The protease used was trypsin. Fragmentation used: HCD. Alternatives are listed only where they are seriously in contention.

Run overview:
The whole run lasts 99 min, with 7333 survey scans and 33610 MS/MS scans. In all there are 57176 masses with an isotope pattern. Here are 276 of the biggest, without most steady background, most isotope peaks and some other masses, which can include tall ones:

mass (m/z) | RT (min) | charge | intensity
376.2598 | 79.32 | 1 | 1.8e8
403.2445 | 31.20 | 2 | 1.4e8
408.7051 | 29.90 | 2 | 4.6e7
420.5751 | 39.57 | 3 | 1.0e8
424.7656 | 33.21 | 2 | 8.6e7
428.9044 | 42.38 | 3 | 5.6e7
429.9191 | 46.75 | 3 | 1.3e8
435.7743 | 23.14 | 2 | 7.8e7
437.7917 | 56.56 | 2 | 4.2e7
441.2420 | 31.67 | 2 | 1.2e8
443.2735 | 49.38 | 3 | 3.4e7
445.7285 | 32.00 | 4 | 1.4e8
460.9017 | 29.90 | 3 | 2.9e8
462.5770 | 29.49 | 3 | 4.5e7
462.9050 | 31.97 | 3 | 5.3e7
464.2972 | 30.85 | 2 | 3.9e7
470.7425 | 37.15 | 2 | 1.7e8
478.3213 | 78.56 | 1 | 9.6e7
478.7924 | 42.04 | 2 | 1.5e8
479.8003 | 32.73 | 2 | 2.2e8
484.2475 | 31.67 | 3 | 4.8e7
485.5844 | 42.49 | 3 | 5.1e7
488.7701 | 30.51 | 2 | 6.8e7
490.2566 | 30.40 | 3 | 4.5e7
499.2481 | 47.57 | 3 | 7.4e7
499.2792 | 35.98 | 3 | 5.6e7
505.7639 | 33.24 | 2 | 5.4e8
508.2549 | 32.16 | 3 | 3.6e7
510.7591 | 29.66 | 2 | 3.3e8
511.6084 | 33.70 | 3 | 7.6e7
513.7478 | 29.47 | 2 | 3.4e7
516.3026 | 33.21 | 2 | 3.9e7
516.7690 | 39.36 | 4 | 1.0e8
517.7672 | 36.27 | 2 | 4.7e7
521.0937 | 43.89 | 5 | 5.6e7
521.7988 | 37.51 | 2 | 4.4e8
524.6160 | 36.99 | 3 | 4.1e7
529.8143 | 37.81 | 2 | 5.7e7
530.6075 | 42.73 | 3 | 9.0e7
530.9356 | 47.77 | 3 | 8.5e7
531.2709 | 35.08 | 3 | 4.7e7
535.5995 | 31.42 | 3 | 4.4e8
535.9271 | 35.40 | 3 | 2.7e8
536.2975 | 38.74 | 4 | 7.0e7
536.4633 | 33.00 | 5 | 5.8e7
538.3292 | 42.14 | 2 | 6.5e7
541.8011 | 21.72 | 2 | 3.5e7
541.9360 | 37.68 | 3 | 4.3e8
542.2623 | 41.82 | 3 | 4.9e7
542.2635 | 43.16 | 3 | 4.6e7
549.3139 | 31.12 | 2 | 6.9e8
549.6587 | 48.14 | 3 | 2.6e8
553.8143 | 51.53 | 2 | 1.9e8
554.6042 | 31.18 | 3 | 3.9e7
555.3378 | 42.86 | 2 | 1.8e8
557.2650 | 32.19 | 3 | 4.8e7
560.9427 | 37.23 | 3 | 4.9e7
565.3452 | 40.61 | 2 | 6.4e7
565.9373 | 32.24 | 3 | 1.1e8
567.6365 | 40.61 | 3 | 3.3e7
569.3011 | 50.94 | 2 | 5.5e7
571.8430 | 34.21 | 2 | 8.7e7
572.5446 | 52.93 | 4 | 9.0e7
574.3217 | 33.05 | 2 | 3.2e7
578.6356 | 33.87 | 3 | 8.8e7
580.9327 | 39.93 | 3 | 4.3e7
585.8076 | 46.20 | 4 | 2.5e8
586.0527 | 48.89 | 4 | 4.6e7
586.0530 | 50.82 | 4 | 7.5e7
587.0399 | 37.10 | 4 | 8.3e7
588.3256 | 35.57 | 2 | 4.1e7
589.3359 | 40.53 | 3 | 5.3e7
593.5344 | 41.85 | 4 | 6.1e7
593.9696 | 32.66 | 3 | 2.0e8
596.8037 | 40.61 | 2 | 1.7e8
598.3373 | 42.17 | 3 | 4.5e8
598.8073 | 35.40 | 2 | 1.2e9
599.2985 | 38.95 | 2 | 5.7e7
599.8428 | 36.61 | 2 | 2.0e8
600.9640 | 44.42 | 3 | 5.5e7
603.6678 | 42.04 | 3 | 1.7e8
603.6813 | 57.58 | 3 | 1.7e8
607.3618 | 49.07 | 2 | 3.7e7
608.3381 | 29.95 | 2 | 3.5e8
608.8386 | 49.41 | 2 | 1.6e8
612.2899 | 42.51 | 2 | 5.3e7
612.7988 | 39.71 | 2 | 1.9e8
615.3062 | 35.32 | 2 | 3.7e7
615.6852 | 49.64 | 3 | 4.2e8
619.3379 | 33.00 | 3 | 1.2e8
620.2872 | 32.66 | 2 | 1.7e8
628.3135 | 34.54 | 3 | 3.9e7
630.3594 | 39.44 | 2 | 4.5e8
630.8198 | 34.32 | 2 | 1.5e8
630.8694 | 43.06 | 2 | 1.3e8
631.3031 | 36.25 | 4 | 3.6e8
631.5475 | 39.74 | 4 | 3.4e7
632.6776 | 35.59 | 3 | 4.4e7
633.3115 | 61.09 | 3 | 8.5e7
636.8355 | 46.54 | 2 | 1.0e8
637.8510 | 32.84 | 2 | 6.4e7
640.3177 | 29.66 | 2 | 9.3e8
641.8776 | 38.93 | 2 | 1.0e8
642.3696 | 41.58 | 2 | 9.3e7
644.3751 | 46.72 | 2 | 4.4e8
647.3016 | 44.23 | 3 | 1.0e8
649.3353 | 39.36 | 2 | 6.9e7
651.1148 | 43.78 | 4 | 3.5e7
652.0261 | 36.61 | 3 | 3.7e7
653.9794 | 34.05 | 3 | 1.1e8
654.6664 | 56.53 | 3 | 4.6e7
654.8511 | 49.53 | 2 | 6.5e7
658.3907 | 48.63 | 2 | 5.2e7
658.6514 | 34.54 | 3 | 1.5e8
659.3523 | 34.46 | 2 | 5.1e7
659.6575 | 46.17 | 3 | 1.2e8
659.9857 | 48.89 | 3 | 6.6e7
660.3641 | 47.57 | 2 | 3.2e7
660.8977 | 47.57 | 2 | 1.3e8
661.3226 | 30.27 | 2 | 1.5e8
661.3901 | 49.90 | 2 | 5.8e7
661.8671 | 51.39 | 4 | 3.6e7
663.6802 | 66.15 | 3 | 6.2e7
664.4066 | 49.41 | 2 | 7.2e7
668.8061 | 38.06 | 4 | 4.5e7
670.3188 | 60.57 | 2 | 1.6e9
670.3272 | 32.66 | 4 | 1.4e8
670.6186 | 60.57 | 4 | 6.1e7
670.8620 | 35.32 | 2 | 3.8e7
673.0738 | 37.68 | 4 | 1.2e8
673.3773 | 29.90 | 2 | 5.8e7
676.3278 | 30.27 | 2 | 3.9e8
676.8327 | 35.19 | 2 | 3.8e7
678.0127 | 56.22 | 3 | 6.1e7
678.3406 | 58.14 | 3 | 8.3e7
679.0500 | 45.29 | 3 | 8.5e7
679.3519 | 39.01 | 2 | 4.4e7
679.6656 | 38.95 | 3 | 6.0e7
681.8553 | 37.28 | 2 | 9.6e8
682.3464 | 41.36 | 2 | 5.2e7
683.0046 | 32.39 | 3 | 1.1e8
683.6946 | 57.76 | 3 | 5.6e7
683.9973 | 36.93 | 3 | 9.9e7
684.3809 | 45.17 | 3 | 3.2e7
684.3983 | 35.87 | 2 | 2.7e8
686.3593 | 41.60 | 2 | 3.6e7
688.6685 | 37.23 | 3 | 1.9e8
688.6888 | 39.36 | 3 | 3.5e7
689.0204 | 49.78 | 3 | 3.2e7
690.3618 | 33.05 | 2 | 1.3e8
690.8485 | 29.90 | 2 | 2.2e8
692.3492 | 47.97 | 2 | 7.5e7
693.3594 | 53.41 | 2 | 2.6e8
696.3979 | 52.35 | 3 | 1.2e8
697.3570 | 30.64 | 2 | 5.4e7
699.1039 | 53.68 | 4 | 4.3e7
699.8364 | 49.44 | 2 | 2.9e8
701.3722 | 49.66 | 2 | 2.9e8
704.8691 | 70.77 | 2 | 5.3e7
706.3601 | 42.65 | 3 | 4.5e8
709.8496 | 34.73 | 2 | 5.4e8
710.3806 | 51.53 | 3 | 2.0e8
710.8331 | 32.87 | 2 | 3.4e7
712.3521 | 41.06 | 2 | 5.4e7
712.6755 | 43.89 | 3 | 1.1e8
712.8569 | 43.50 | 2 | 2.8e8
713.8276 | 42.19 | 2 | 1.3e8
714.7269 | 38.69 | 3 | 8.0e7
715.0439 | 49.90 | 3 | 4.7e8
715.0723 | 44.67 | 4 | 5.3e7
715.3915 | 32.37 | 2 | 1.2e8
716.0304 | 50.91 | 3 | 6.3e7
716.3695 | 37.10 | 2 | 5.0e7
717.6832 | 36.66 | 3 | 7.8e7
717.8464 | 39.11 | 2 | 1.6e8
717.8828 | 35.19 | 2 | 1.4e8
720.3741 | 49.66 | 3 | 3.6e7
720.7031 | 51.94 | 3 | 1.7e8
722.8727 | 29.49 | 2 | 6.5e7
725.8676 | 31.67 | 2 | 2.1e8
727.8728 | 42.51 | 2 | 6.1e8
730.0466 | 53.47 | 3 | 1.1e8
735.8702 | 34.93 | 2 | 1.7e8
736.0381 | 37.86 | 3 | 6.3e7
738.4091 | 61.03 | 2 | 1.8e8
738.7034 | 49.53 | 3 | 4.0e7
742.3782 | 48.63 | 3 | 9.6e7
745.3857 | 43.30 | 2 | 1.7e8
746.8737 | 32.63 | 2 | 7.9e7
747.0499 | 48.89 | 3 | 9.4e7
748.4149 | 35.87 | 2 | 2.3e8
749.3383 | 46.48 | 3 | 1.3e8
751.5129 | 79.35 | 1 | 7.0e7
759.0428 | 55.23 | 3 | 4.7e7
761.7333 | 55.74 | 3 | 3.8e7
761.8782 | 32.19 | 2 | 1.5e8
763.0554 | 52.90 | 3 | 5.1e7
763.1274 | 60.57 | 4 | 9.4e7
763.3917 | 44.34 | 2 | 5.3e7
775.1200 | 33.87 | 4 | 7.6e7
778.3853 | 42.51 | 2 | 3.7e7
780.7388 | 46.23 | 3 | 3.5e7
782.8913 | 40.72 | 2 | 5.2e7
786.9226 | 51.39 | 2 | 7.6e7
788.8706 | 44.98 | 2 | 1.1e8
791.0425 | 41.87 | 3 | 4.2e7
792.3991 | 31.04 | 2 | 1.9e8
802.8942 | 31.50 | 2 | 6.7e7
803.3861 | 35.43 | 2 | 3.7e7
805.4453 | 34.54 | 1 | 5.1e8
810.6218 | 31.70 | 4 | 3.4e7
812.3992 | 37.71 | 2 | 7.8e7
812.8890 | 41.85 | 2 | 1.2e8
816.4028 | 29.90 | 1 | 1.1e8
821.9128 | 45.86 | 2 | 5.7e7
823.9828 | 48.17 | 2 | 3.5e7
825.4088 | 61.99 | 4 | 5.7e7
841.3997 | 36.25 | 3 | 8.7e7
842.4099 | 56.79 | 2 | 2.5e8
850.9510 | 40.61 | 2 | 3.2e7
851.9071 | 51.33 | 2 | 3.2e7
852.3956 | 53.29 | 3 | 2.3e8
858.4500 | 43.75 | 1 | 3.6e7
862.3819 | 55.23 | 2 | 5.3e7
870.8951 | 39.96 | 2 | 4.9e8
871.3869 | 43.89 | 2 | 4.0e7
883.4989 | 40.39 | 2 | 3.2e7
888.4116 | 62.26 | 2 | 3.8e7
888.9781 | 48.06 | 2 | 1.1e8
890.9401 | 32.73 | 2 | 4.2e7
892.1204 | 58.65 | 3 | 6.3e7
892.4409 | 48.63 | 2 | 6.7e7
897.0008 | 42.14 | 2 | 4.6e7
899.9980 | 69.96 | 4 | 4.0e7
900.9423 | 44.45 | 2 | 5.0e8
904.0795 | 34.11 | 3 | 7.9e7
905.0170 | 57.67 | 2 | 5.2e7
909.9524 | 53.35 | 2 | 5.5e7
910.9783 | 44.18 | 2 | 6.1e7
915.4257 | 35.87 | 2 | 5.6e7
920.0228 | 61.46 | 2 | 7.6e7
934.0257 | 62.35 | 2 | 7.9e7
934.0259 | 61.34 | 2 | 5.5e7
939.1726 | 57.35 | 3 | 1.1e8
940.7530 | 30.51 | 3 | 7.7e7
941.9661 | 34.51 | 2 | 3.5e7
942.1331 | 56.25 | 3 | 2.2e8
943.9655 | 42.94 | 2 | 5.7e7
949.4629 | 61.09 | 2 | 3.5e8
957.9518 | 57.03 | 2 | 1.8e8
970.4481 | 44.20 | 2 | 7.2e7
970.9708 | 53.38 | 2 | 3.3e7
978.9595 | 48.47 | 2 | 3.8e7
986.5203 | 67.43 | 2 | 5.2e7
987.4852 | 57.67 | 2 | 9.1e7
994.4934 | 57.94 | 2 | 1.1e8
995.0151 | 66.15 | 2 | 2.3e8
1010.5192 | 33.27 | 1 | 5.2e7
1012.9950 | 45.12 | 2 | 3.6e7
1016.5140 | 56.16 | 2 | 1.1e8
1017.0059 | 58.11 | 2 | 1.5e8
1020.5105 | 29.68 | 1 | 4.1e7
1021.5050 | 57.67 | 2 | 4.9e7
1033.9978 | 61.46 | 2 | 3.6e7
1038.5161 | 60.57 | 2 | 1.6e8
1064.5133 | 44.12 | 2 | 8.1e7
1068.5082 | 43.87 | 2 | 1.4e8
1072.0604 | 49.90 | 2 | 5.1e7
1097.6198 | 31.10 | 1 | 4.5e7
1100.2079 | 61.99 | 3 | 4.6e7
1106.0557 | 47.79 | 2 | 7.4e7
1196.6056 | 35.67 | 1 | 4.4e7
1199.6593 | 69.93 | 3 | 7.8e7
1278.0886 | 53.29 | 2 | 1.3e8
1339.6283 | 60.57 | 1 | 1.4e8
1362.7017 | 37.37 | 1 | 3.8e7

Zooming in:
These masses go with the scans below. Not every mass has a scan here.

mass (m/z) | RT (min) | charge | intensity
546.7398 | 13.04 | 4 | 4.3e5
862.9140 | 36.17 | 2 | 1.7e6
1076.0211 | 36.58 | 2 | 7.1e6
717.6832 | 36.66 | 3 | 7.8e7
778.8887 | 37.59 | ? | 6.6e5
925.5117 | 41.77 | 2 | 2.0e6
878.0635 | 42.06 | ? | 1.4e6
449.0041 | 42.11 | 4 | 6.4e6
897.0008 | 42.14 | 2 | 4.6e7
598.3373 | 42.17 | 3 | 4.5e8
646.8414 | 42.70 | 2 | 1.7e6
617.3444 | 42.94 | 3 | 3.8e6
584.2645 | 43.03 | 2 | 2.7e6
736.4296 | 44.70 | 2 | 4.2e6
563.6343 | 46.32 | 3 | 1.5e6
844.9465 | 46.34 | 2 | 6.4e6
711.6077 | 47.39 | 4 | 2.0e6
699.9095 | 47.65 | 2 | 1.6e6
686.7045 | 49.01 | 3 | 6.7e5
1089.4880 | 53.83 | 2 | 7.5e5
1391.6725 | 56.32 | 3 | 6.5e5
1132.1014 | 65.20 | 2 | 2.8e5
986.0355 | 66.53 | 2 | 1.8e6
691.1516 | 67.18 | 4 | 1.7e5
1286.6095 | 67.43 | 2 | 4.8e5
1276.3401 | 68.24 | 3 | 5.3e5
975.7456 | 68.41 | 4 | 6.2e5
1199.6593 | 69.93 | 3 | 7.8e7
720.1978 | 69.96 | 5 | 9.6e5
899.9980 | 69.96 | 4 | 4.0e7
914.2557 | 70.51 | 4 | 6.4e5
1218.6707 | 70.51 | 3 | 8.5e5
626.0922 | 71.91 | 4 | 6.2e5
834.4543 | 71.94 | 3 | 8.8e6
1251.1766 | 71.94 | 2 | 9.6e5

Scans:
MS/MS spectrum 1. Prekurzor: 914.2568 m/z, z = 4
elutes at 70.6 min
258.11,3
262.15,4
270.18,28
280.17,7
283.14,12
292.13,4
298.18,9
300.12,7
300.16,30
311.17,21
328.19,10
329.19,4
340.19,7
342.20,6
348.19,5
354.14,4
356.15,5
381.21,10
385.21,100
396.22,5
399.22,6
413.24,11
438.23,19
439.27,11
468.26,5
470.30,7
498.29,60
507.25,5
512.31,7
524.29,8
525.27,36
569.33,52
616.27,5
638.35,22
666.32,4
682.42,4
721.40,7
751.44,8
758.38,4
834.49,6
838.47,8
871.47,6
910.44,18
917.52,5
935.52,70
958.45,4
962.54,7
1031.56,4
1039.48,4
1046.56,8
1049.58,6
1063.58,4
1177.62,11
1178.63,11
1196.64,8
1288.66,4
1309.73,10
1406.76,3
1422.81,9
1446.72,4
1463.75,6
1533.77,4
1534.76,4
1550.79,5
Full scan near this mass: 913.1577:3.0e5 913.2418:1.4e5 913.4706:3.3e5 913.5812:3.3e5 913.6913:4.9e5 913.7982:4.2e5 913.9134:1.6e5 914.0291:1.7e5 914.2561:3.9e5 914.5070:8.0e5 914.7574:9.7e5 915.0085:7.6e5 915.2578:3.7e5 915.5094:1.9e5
Candidate: (cam)-VLDLAIPVNKPGQLQSFLLSGTQNQPSLLSGFSK
Probability: 0.40
Runners-up: anything else (0.60)
Marked peaks:
y3 381.21
y4 438.23
y5 525.27
y6 638.35
y7 751.44
y8 838.47
y9 935.52
y9^2 468.26
y10 1063.58
y11 1177.62
y14 1463.75
y15 1550.79
b2 270.18
b3 385.21
b4 498.29
b5 569.33
b6 682.42
y5-18 507.25
y9-18 917.52
y10-17 1046.56
y12-17 1288.66
y14-17 1446.72
a4 470.30
int. PSL-18 280.17
int. PGQ 283.14
int. SGF 292.13
int. PSL 298.18
int. DLA 300.16
int. PVN 311.17
int. LDL 342.20
int. SFL 348.19
int. PGQL 396.22
int. LDLA 413.24
int. PGQLQ 524.29
y11 iso1 1178.63

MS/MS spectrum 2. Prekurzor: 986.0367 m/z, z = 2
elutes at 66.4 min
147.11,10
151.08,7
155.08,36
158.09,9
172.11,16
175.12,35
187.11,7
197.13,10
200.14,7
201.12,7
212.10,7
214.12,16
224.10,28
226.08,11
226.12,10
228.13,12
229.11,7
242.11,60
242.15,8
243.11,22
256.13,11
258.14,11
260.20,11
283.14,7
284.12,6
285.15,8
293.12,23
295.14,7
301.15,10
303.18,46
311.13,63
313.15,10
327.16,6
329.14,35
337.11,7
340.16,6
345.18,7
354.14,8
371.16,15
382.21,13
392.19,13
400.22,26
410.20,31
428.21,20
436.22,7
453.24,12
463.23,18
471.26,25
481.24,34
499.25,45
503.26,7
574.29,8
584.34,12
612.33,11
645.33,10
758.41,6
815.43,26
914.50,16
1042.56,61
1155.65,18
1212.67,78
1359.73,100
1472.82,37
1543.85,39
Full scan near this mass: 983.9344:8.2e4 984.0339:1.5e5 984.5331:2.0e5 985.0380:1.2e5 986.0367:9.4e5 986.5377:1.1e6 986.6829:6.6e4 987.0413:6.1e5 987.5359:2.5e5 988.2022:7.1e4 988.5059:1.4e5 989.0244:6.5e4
Candidate: not identified

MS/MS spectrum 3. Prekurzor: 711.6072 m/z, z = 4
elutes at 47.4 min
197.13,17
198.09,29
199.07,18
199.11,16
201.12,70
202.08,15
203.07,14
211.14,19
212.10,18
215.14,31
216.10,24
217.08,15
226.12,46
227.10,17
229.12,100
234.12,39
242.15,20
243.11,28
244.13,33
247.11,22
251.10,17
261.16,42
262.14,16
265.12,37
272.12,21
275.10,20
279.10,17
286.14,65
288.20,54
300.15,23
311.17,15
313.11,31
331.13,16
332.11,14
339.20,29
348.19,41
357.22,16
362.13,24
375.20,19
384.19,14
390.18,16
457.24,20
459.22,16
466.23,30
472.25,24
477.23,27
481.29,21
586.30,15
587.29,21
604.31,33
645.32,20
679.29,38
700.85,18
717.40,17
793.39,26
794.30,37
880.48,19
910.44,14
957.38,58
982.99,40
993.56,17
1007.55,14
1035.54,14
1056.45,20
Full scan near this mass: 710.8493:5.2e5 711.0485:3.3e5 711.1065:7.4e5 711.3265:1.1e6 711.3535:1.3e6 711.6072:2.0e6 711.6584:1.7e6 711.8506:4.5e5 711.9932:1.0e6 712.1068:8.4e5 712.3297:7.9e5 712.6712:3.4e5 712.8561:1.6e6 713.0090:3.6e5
Candidate: LDGVEYSLPLNRPPC(cam)SLHGGNVGFDK as its M+2 isotope
Probability: 0.60
Runners-up: anything else (0.40)
Marked peaks:
y2 262.14
y4 466.23
y8 793.39
y18^2 982.99
b2 229.12
b3 286.14
y2-18 244.13
a2 201.12
int. DGV 272.12
int. PLNR 481.29

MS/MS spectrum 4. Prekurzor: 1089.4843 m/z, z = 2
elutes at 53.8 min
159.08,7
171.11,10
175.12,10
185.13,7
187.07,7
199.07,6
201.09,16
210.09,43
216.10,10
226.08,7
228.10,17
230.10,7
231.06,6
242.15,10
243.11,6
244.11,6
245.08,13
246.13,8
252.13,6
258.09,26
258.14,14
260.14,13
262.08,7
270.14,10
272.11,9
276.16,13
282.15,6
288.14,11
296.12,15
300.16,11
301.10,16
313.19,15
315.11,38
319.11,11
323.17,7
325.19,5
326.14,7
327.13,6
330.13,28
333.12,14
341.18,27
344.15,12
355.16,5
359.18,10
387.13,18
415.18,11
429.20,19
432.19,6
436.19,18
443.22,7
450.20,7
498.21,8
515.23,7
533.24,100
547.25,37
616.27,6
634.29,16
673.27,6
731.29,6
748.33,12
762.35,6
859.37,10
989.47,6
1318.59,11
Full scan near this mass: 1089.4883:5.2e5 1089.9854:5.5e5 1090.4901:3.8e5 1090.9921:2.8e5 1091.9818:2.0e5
Candidate: ASC(pam)LADEVAEEIQNTPC(cam)EK
Probability: 0.75
Runners-up: anything else (0.25)
Marked peaks:
y2 276.16
y3 436.19
y4 533.24
y5 634.29
y6 748.33
y8 989.47
y11 1318.59
b2 159.08
b3 333.12
y2-18 258.14
y4-18 515.23
y5-18 616.27
y7-17 859.37
b3-18 315.11
int. LAD 300.16
int. AEE 330.13
int. C(pam)LA 359.18
int. PC(cam)E 387.13
int. ADEV 415.18
int. LADE 429.20
int. AEEI 443.22

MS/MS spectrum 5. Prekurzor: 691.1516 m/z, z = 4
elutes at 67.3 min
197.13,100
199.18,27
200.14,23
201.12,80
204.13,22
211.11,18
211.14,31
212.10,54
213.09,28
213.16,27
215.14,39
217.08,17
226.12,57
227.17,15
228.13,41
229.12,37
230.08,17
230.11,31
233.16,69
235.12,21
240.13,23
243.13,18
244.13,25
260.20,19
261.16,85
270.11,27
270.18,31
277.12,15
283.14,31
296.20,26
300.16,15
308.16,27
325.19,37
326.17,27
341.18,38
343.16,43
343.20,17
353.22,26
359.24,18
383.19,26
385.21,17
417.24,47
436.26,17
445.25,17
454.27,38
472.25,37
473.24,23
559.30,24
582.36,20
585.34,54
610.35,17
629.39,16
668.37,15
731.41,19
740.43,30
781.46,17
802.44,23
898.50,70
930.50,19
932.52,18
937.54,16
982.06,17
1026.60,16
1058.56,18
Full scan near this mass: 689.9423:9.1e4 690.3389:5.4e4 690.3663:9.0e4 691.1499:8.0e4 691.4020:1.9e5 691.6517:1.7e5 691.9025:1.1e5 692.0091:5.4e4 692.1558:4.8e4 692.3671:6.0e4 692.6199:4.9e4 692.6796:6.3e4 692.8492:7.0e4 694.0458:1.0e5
Candidate: QTIFLPVVGLVDPDKLKPGDLVGVNK
Probability: 0.90
Runners-up: nothing close
Marked peaks:
y2 261.16
y4 417.24
y6 629.39
y9 898.50
y10 1026.60
y14^2 740.43
y18^2 932.52
y19^2 982.06
b2 230.11
b3 343.20
y2-17 244.13
b2-18 212.10
b2-17 213.09
b3-18 325.19
b3-17 326.17
b4-18 472.25
b4-17 473.24
b5-18 585.34
b7-18 781.46
b9-18 937.54
int. PGD 270.11
int. VGL 270.18
int. PVV 296.20
int. PDK 341.18
int. PVVG 353.22
int. PGDL 383.19
int. GLVD 385.21
int. PDKL 454.27
int. PDKLK 582.36

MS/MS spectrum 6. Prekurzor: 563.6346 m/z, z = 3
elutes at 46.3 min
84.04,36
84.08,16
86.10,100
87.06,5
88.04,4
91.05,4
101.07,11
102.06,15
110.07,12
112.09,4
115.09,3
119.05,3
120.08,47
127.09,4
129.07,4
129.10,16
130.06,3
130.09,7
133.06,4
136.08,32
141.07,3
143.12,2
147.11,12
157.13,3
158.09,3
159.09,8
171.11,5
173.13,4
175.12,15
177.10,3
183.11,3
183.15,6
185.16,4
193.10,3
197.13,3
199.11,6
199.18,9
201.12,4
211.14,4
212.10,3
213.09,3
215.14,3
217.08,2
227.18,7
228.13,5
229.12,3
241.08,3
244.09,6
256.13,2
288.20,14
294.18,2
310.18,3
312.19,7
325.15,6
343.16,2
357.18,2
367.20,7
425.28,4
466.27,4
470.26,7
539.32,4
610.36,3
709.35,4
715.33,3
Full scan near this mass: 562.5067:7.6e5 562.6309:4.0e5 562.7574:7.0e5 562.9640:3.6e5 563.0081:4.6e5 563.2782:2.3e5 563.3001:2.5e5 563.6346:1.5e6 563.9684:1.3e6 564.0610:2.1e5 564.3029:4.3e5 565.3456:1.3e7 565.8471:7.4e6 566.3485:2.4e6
Candidate: TPILNAQELDQVGYK
Probability: 0.99
Runners-up: nothing close
Marked peaks:
y1 147.11
y2 310.18
y3 367.20
y4 466.27
y6 709.35
b2 199.11
b3 312.19
b4 425.28
b5 539.32
b6 610.36
y1-18 129.10
y1-17 130.09
b3-18 294.18
a2 171.11
int. DQV 343.16
int. LDQ 357.18
imm E-18 84.04
imm K-17 84.08
imm L/I 86.10
imm N 87.06
imm D 88.04
imm Q 101.07
imm E 102.06
imm Y 136.08

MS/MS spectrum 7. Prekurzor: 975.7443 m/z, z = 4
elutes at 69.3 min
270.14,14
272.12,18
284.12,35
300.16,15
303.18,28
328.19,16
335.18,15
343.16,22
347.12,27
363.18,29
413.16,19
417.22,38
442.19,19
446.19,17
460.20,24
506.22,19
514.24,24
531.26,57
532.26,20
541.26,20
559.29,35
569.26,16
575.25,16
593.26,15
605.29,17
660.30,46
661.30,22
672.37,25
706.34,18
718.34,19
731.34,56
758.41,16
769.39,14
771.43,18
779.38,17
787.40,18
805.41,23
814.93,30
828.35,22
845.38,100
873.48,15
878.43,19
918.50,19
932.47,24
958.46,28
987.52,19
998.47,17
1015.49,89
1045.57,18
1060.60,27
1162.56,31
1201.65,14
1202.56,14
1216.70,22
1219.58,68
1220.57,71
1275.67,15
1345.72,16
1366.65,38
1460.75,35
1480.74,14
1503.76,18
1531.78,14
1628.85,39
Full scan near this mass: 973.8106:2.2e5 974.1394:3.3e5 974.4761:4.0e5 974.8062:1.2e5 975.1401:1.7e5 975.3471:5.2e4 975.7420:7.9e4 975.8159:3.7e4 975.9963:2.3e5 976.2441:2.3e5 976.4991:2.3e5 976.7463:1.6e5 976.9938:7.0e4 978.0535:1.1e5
Candidate: none found

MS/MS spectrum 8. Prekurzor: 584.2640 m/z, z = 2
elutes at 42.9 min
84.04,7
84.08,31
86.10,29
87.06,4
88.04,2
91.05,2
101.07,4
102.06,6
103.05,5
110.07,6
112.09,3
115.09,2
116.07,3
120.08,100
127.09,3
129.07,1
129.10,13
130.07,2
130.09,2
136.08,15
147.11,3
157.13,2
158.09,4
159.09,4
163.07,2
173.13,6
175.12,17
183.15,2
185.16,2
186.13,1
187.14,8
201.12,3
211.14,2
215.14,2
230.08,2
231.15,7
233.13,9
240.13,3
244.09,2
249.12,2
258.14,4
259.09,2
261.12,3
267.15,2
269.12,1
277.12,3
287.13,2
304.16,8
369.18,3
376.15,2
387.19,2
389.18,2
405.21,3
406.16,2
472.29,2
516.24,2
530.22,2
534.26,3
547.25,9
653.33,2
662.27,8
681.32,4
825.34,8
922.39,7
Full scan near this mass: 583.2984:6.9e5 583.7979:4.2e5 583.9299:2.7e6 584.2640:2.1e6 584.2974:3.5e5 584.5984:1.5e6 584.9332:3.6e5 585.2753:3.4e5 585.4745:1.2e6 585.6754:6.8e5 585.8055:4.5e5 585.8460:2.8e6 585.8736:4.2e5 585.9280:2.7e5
Candidate: TGGDGVTFEER
Probability: 0.60
Runners-up: anything else (0.40)
Marked peaks:
y1 175.12
y2 304.16
y5 681.32
y1-17 158.09
y2-17 287.13
int. GGD 230.08
int. GVTF 405.21
int. FEE 406.16
imm E-18 84.04
imm D 88.04
imm E 102.06
imm R-17 112.09
imm F 120.08
Looks chimeric with: KEEFFFPYDNEER, 3+, precursor 583.93. Ions: b2 258.14, b4 534.26, y4 547.25, y5 662.27, y6 825.34, y7 922.39

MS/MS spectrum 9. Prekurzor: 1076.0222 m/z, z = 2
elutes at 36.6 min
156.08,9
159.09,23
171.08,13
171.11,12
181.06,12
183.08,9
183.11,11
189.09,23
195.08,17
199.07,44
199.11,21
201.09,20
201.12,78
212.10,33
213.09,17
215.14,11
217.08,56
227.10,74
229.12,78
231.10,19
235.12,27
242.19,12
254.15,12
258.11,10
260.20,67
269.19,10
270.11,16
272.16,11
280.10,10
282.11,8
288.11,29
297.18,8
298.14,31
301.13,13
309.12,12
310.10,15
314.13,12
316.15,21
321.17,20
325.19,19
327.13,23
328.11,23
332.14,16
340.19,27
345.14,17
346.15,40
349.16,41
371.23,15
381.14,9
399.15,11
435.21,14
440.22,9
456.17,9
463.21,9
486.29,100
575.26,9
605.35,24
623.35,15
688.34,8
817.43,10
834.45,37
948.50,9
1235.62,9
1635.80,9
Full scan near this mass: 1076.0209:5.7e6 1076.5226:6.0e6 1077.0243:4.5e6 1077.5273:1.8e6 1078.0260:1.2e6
Candidate: VESEAGLTETWNPNHPELK
Probability: 0.99
Runners-up: nothing close
Marked peaks:
y2 260.20
y4 486.29
y5 623.35
y7 834.45
y8 948.50
y10 1235.62
y14 1635.80
b2 229.12
b3 316.15
y2-18 242.19
y3-18 371.23
y5-18 605.35
y7-17 817.43
b3-18 298.14
a2 201.12
int. GLT-18 254.15
int. EAG 258.11
int. GLT 272.16
int. PEL 340.19
int. SEAG 345.14
int. PNH 349.16
int. NPNH 463.21
int. PNHPE 575.26
int. PNHPEL 688.34
imm W 159.09

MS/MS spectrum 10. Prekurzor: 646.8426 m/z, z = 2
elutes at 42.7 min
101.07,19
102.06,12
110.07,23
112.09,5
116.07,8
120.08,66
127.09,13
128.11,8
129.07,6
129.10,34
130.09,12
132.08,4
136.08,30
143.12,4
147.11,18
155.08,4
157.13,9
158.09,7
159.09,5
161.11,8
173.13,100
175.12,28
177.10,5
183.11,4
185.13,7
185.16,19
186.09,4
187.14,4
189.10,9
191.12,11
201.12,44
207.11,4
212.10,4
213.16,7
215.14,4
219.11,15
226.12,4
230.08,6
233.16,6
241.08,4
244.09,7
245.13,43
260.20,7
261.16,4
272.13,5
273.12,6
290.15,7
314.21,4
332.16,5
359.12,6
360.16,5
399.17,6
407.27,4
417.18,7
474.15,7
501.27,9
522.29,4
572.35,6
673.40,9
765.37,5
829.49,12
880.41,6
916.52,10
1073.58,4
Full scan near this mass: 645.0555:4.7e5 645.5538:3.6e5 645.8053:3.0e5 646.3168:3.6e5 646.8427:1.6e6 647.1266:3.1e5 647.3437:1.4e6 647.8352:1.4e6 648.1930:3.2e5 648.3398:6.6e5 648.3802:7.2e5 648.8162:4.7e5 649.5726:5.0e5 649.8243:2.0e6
Candidate: TVLVDNEDFLK
Probability: 0.99
Runners-up: nothing close
Marked peaks:
y1 147.11
y2 260.20
y3 407.27
y4 522.29
y6 765.37
y7 880.41
b2 201.12
b3 314.21
y1-18 129.10
y1-17 130.09
b2-18 183.11
a2 173.13
int. DNE 359.12
int. DNED 474.15
imm E 102.06
imm F 120.08

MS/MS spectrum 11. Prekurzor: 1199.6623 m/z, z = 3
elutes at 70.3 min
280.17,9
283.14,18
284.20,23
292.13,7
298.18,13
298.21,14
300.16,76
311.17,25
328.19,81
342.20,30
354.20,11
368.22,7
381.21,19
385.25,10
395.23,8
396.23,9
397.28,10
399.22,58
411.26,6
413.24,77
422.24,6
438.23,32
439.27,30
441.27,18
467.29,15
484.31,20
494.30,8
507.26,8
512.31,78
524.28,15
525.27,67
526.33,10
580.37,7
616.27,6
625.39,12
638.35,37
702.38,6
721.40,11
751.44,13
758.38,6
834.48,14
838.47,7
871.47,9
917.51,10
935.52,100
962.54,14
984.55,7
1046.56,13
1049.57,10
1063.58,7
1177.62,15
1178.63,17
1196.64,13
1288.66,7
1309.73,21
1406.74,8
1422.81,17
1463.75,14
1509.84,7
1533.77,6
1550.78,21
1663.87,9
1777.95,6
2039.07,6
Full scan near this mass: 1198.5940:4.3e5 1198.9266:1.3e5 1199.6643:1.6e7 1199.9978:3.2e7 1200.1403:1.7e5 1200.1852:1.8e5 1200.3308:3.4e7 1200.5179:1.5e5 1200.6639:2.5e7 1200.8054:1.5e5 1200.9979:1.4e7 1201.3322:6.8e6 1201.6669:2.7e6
Candidate: VLDLAIPVNKPGQLQSFLLSGTQNQPSLLSGFSK
Probability: 0.99
Runners-up: nothing close
Marked peaks:
y3 381.21
y4 438.23
y5 525.27
y6 638.35
y7 751.44
y8 838.47
y9 935.52
y10 1063.58
y11 1177.62
y14 1463.75
y15 1550.78
y16 1663.87
b3 328.19
b4 441.27
b5 512.31
b6 625.39
y5-18 507.26
y9-18 917.51
y10-17 1046.56
y12-17 1288.66
y15-17 1533.77
b5-18 494.30
a5 484.31
int. PSL-18 280.17
int. PGQ 283.14
int. SGF 292.13
int. PSL 298.18
int. LAI 298.21
int. DLA 300.16
int. PVN 311.17
int. LDL 342.20
int. PGQL 396.23
int. PSLL 411.26
int. LDLA 413.24
int. PVNK 439.27
int. PGQLQ 524.28
y11 iso1 1178.63

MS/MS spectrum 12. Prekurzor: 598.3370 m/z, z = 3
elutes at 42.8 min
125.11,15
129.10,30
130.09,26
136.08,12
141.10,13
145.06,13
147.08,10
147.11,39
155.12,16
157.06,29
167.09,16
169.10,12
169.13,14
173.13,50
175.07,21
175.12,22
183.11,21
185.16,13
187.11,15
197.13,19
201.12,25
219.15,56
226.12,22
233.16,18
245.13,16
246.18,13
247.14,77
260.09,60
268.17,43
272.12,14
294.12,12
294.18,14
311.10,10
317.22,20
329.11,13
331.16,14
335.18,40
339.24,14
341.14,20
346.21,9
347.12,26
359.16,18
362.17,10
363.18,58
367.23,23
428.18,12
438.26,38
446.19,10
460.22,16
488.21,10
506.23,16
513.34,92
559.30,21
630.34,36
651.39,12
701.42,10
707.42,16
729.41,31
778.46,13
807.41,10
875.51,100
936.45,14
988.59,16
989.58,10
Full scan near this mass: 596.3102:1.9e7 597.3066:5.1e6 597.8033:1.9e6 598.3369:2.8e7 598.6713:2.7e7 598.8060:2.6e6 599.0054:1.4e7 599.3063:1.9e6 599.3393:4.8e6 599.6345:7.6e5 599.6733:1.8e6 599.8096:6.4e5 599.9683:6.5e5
Candidate: LSSGDVFVIPAGHPVAVK
Probability: 0.99
Runners-up: nothing close
Marked peaks:
y1 147.11
y2 246.18
y3 317.22
y5 513.34
y7 707.42
y8 778.46
y9 875.51
y9^2 438.26
y10 988.59
b2 201.12
y1-18 129.10
y1-17 130.09
b2-18 183.11
a2 173.13
int. PAG 226.12
int. SGD 260.09
int. PVA 268.17
int. GDV 272.12
int. VFV 346.21
int. SSGD 347.12
int. DVF 362.17
int. PAGH 363.18
int. PVAV 367.23
int. PAGHPV 559.30

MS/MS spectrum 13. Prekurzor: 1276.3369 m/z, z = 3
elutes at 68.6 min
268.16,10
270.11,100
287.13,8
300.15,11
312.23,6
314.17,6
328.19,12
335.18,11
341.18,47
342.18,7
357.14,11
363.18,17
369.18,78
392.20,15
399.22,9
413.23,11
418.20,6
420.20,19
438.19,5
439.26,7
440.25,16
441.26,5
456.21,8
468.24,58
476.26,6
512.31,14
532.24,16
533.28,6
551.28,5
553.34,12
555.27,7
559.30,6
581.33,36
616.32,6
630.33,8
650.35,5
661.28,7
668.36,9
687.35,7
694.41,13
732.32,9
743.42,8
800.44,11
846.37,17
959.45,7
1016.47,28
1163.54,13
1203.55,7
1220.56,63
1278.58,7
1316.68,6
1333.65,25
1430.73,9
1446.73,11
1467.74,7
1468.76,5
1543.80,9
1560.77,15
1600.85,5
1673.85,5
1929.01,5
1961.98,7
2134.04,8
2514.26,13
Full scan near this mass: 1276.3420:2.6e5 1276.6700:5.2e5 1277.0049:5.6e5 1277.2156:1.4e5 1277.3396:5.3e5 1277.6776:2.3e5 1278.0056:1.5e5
Candidate: none found

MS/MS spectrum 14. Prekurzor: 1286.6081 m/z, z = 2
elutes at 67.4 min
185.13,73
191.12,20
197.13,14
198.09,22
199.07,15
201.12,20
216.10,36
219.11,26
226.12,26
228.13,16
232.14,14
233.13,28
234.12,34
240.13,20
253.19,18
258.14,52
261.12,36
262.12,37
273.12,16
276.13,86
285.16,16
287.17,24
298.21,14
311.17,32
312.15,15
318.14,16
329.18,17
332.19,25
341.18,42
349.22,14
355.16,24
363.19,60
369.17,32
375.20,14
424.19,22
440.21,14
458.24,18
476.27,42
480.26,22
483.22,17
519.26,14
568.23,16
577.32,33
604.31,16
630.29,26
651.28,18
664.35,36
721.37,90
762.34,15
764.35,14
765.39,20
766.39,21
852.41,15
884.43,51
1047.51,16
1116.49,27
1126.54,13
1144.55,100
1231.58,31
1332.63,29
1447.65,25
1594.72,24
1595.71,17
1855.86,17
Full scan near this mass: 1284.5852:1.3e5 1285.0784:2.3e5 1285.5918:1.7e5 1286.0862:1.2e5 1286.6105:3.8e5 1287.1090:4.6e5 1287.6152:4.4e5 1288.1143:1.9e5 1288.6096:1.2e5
Candidate: LAFQSGINFFDTSPYYGSTLSEK
Probability: 0.90
Runners-up: nothing close
Marked peaks:
y3 363.19
y4 476.27
y5 577.32
y6 664.35
y7 721.37
y8 884.43
y9 1047.51
y10 1144.55
y11 1231.58
y12 1332.63
y13 1447.65
y14 1594.72
b2 185.13
b3 332.19
b6 604.31
y2-18 258.14
y10-18 1126.54
int. AF-28 191.12
int. QS-18 198.09
int. LS 201.12
int. QS 216.10
int. AF 219.11
int. IN 228.13
int. PY-28 233.13
int. NF-28 234.12
int. PY 261.12
int. NF 262.12
int. QSG 273.12
int. FQ 276.13
int. GIN 285.16
int. INF 375.20
int. PYY 424.19

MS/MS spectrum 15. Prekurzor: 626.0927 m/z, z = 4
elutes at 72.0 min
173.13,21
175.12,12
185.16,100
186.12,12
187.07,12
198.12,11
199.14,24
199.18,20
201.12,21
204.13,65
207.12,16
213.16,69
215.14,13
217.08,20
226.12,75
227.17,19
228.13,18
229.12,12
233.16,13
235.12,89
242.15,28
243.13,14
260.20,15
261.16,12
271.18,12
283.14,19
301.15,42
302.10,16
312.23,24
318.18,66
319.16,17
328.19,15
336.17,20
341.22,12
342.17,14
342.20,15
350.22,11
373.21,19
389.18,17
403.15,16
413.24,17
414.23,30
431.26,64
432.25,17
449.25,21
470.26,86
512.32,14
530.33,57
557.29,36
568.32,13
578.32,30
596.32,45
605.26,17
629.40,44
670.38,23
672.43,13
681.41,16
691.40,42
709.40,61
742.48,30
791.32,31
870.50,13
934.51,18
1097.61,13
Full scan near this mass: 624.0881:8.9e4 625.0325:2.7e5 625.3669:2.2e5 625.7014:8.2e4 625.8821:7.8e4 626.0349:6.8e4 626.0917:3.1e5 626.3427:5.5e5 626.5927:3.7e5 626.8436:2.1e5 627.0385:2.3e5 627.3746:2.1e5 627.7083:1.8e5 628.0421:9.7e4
Candidate: PHTLFLPQYTDADFILVVLNGK
Probability: 0.99
Runners-up: nothing close
Marked peaks:
y2 204.13
y3 318.18
y4 431.26
y5 530.33
y6 629.40
y7 742.48
b2 235.12
b3 336.17
b4 449.25
b5 596.32
b6 709.40
b8 934.51
y2-18 186.12
y3-17 301.15
y4-17 414.23
b6-18 691.40
a2 207.12
a5 568.32
a6 681.41
int. LV-28 185.16
int. DA 187.07
int. PQ-28 198.12
int. VV 199.14
int. IL-28 199.18
int. LV 213.16
int. TL 215.14
int. TD 217.08
int. PQ 226.12
int. IL 227.17
int. LN 228.13
int. LF-28 233.16
int. LF 261.16
int. DAD 302.10
int. LVV 312.23
int. PQY 389.18
int. TDAD 403.15
int. PQYTD 605.26

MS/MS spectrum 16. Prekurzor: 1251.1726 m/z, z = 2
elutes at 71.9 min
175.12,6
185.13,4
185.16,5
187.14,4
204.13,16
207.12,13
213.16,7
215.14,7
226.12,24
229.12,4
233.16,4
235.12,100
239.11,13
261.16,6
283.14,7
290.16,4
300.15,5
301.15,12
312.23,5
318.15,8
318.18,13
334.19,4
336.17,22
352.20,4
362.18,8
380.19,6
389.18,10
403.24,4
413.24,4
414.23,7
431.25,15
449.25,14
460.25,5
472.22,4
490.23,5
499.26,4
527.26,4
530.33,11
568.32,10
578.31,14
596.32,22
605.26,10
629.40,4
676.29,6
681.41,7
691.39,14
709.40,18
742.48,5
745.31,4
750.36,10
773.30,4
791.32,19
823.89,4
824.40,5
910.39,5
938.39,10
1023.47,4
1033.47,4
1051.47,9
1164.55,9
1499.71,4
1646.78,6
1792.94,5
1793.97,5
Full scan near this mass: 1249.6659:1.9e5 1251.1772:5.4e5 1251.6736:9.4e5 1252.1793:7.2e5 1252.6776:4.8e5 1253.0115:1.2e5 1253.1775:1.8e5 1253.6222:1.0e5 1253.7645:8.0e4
Same neutral mass as scan 15, at another charge and at about the same time. Shared peaks include scan 15's b4, b5, b6, y2, y3, y5, y6 and y7.
Candidate: PHTLFLPQYTDADFILVVLNGK
Probability: 0.99
Runners-up: nothing close
Marked peaks:
y2 204.13
y3 318.18
y5 530.33
y6 629.40
y7 742.48
y16 1792.94
b2 235.12
b3 336.17
b4 449.25
b5 596.32
b6 709.40
b13 1499.71
b13^2 750.36
b14 1646.78
b14^2 823.89
y3-17 301.15
y4-17 414.23
b3-18 318.15
b5-18 578.31
b6-18 691.39
a2 207.12
a5 568.32
a6 681.41
int. LV-28 185.16
int. TL-28 187.14
int. LV 213.16
int. TL 215.14
int. PQ 226.12
int. LF-28 233.16
int. HT 239.11
int. LF 261.16
int. LVV 312.23
int. HTL-18 334.19
int. HTL 352.20
int. PQY 389.18
int. PQYT 490.23
int. HTLF 499.26
int. PQYTD 605.26
int. PQYTDA 676.29
b14^2 iso1 824.40

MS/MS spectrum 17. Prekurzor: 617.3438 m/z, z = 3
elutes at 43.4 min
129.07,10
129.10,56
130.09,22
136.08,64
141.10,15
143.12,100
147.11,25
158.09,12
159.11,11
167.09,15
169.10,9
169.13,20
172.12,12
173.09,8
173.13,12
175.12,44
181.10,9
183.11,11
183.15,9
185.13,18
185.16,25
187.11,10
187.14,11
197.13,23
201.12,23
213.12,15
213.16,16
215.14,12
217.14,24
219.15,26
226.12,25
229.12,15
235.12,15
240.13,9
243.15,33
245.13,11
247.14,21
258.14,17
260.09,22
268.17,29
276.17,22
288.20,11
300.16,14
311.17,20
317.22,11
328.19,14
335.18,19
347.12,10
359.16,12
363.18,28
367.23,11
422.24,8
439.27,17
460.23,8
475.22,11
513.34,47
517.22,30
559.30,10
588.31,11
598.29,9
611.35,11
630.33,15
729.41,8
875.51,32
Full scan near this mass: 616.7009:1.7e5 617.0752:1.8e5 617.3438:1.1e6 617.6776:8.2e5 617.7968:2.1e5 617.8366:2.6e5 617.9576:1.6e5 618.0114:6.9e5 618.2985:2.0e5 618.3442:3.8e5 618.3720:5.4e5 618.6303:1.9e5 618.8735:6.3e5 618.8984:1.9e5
Candidate: (cam)-LSSGDVFVIPAGHPVAVK
Probability: 0.35
Runners-up: anything else (0.65)
Marked peaks:
y1 147.11
y3 317.22
y3^2 159.11
y5 513.34
y9 875.51
b2 258.14
b5 517.22
y1-18 129.10
y1-17 130.09
b2-18 240.13
b6-18 598.29
a1 143.12
int. PAG 226.12
int. SGD 260.09
int. PVA 268.17
int. SSGD 347.12
int. SGDV 359.16
int. PAGH 363.18
int. PVAV 367.23
int. PAGHPV 559.30

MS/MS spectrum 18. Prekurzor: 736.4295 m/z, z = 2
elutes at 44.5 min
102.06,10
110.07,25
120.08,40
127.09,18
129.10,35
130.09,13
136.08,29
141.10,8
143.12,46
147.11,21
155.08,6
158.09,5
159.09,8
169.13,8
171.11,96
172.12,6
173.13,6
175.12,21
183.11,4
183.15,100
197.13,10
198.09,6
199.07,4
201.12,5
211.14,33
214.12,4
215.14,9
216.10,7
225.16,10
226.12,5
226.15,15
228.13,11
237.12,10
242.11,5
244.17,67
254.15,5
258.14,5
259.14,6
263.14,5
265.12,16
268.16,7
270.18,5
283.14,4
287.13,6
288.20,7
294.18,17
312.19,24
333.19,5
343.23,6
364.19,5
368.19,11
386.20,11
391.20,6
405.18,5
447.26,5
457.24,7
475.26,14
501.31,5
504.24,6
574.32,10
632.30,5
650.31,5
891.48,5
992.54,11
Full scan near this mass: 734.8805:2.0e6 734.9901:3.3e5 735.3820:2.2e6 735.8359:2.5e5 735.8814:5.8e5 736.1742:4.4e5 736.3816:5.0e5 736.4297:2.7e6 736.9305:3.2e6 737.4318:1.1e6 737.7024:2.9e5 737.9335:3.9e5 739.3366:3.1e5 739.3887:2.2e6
Candidate: VAVPITYVQSAVPK
Probability: 0.99
Runners-up: nothing close
Marked peaks:
y1 147.11
y2 244.17
y3 343.23
y5 501.31
y8 891.48
y9 992.54
b2 171.11
b3 270.18
y1-18 129.10
y1-17 130.09
y2-18 226.15
a2 143.12
int. SAV 258.14
int. AVP 268.16
int. QSA 287.13
int. PIT-18 294.18
int. PIT 312.19
int. TYV 364.19
int. VQSA 386.20
int. YVQ 391.20
int. PITY 475.26
int. PITYV 574.32
imm Y 136.08
b2 iso1 172.12

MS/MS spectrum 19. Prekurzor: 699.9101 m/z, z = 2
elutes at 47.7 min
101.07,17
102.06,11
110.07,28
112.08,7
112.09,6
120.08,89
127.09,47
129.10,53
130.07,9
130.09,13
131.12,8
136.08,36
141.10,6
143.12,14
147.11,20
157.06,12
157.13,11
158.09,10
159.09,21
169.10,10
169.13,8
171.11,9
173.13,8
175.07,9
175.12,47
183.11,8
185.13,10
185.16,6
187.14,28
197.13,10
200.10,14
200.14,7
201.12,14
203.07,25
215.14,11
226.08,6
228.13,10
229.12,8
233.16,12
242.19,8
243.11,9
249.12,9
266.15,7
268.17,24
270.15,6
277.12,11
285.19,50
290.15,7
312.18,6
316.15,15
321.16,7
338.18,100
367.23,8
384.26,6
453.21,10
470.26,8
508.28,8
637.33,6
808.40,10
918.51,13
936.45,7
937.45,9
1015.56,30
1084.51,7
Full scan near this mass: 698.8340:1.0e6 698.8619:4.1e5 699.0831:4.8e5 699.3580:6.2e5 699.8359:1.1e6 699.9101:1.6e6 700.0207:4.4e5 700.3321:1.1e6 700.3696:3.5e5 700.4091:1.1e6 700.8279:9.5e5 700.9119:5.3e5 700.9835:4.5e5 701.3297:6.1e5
Candidate: LK(carb)VPPALNQFTK
Probability: 0.35
Runners-up: anything else (0.65)
Marked peaks:
y1 147.11
y5 637.33
y8 918.51
y9 1015.56
y9^2 508.28
b2 285.19
b3 384.26
y1-18 129.10
y1-17 130.09
b2-17 268.17
b3-17 367.23
int. PPA 266.15
imm Q 101.07
imm F 120.08

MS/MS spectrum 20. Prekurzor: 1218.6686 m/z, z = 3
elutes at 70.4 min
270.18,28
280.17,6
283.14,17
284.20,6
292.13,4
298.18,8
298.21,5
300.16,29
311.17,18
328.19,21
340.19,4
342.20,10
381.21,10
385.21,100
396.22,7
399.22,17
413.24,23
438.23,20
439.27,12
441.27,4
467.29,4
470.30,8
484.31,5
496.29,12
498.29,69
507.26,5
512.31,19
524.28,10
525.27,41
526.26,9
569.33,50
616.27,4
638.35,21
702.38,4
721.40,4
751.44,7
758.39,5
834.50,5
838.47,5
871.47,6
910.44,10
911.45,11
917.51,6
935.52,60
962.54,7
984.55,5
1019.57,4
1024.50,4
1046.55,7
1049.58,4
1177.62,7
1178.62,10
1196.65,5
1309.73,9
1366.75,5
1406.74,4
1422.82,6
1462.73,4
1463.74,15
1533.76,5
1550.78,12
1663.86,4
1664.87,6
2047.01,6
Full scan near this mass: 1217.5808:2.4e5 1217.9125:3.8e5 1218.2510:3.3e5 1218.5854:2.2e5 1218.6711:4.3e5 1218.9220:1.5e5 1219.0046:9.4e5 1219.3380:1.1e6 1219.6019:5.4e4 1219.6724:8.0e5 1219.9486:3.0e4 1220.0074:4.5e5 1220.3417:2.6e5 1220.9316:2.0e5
Candidate: (cam)-VLDLAIPVNKPGQLQSFLLSGTQNQPSLLSGFSK
Probability: 0.40
Runners-up: anything else (0.60)
Marked peaks:
y3 381.21
y4 438.23
y5 525.27
y6 638.35
y7 751.44
y8 838.47
y9 935.52
y11 1177.62
y14 1463.74
y15 1550.78
y16 1663.86
b2 270.18
b3 385.21
b4 498.29
b5 569.33
y5-18 507.26
y9-18 917.51
y10-17 1046.55
y15-17 1533.76
a4 470.30
int. PSL-18 280.17
int. PGQ 283.14
int. SGF 292.13
int. PSL 298.18
int. LAI 298.21
int. DLA 300.16
int. PVN 311.17
int. LDL 342.20
int. LDLA 413.24
int. PGQLQ 524.28
y11 iso1 1178.62
y16 iso1 1664.87

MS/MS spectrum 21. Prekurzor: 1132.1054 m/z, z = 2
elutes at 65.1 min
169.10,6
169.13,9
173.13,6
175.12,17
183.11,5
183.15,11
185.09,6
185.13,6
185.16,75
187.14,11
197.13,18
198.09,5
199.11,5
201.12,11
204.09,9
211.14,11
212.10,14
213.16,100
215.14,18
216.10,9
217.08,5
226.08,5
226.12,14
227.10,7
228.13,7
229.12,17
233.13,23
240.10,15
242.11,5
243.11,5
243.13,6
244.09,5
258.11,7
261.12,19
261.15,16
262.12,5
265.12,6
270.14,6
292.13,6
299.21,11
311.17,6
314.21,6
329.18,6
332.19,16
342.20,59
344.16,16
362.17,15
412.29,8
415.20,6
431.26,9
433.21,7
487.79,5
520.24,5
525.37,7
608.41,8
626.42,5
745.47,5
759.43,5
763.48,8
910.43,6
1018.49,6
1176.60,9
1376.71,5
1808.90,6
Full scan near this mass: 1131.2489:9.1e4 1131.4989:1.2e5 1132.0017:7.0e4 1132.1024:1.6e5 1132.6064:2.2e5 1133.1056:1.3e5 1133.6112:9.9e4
Candidate: LVEIPYTASLGQTMNTLVANK
Probability: 0.90
Runners-up: nothing close
Marked peaks:
y2 261.15
y3 332.19
y4 431.26
y7 759.43
y11 1176.60
y13 1376.71
y17 1808.90
b2 213.16
b3 342.20
a2 185.16
a3 314.21
int. NTL-18 311.17
int. NTL 329.18
int. PYT-18 344.16
int. PYT 362.17
int. PYTA 433.21
int. PYTAS 520.24

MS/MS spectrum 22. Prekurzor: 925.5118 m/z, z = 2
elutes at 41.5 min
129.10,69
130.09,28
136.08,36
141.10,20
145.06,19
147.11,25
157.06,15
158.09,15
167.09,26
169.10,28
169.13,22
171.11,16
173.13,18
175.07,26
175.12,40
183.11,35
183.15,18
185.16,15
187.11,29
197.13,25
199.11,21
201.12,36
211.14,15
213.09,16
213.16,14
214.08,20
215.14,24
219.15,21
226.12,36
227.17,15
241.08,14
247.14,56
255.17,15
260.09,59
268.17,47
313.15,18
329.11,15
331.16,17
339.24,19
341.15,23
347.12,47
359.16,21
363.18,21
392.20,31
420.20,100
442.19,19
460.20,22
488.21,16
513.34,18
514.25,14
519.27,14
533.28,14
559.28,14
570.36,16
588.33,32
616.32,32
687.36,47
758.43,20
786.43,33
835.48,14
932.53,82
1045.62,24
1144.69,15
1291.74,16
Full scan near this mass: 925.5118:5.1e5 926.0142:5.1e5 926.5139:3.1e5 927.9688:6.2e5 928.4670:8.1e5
Relative to scan 12, the neutral mass is about 57.02 Da heavier. Shared peaks include that scan's b2, y1 and y5. Shifted by that mass: that scan's y8 to 835.48, y9 to 932.53, y10 to 1045.62.
Candidate: LSSGDVFVIPAGH(cam)PVAVK
Probability: 0.65
Runners-up: anything else (0.35)
Marked peaks:
y1 147.11
y5 513.34
y8 835.48
y9 932.53
y10 1045.62
y11 1144.69
y12 1291.74
b2 201.12
b5 460.20
b6 559.28
y1-18 129.10
y1-17 130.09
b2-18 183.11
b5-18 442.19
a2 173.13
int. PAG 226.12
int. SGD 260.09
int. PVA 268.17
int. SSGD 347.12
int. SGDV 359.16
int. PAGH(cam) 420.20
int. PAGH(cam)PV 616.32

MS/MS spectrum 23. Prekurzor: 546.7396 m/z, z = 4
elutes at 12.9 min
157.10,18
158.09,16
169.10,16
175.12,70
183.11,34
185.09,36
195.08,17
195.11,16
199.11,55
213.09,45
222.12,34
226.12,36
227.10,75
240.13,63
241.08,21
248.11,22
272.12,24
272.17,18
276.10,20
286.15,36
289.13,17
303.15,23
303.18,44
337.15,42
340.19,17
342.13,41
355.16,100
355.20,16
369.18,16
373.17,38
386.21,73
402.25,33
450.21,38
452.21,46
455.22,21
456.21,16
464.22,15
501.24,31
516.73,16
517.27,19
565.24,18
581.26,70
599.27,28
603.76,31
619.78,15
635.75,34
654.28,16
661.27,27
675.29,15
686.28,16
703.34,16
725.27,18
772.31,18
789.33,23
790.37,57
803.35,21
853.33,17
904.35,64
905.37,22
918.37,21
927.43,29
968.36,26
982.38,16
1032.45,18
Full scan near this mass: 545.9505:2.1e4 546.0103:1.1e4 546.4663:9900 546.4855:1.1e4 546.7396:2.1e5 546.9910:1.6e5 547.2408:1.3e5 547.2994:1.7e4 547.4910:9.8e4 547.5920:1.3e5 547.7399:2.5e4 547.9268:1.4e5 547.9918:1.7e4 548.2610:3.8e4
Candidate: EKDPELTTC(pam)KDQC(cam)DM(ox)QR
Probability: 0.75
Runners-up: anything else (0.25)
Marked peaks:
y1 175.12
y2 303.18
y3 450.21
y4 565.24
y5 725.27
y6 853.33
y7 968.36
y9^2 635.75
y10^2 686.28
b3 373.17
b5 599.27
y1-17 158.09
y2-17 286.15
y3-64 386.21
y4-64 501.24
y5-64 661.27
y6-64 789.33
y7-64 904.35
y8-64 1032.45
y9-64^2 603.76
y10-64^2 654.28
b2-18 240.13
b3-18 355.16
b4-18 452.21
b4-17^2 227.10
b5-18 581.26
int. PEL 340.19
int. DPE 342.13
int. DPEL 455.22

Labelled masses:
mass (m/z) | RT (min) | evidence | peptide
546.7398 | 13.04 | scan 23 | EKDPELTTC(pam)KDQC(cam)DM(ox)QR (uncertain)
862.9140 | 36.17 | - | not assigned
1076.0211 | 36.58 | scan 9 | VESEAGLTETWNPNHPELK
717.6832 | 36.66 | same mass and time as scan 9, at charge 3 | VESEAGLTETWNPNHPELK
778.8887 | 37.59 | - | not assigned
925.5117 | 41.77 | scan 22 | LSSGDVFVIPAGH(cam)PVAVK (uncertain)
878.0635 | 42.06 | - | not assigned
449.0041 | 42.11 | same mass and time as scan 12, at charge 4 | LSSGDVFVIPAGHPVAVK
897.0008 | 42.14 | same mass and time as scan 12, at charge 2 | LSSGDVFVIPAGHPVAVK
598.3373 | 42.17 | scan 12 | LSSGDVFVIPAGHPVAVK
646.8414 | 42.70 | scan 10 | TVLVDNEDFLK
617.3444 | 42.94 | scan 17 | (cam)-LSSGDVFVIPAGHPVAVK (only a guess)
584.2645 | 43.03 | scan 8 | TGGDGVTFEER (uncertain)
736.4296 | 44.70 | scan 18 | VAVPITYVQSAVPK
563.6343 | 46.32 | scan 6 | TPILNAQELDQVGYK
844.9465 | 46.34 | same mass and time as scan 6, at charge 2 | TPILNAQELDQVGYK
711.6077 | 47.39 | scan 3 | LDGVEYSLPLNRPPC(cam)SLHGGNVGFDK as its M+2 isotope (uncertain)
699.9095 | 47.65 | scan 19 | LK(carb)VPPALNQFTK (only a guess)
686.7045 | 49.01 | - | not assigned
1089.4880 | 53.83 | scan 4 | ASC(pam)LADEVAEEIQNTPC(cam)EK (uncertain)
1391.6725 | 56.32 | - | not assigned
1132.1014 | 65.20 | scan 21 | LVEIPYTASLGQTMNTLVANK
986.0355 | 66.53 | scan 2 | not assigned
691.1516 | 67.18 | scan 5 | QTIFLPVVGLVDPDKLKPGDLVGVNK
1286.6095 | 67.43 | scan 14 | LAFQSGINFFDTSPYYGSTLSEK
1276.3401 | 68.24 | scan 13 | not assigned
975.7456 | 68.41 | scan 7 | not assigned
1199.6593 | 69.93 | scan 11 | VLDLAIPVNKPGQLQSFLLSGTQNQPSLLSGFSK
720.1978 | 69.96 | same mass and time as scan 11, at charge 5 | VLDLAIPVNKPGQLQSFLLSGTQNQPSLLSGFSK
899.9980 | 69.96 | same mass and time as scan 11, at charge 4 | VLDLAIPVNKPGQLQSFLLSGTQNQPSLLSGFSK
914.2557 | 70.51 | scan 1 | (cam)-VLDLAIPVNKPGQLQSFLLSGTQNQPSLLSGFSK (only a guess)
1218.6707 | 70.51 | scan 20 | (cam)-VLDLAIPVNKPGQLQSFLLSGTQNQPSLLSGFSK (only a guess)
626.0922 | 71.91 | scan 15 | PHTLFLPQYTDADFILVVLNGK
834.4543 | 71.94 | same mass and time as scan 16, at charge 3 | PHTLFLPQYTDADFILVVLNGK
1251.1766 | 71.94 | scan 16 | PHTLFLPQYTDADFILVVLNGK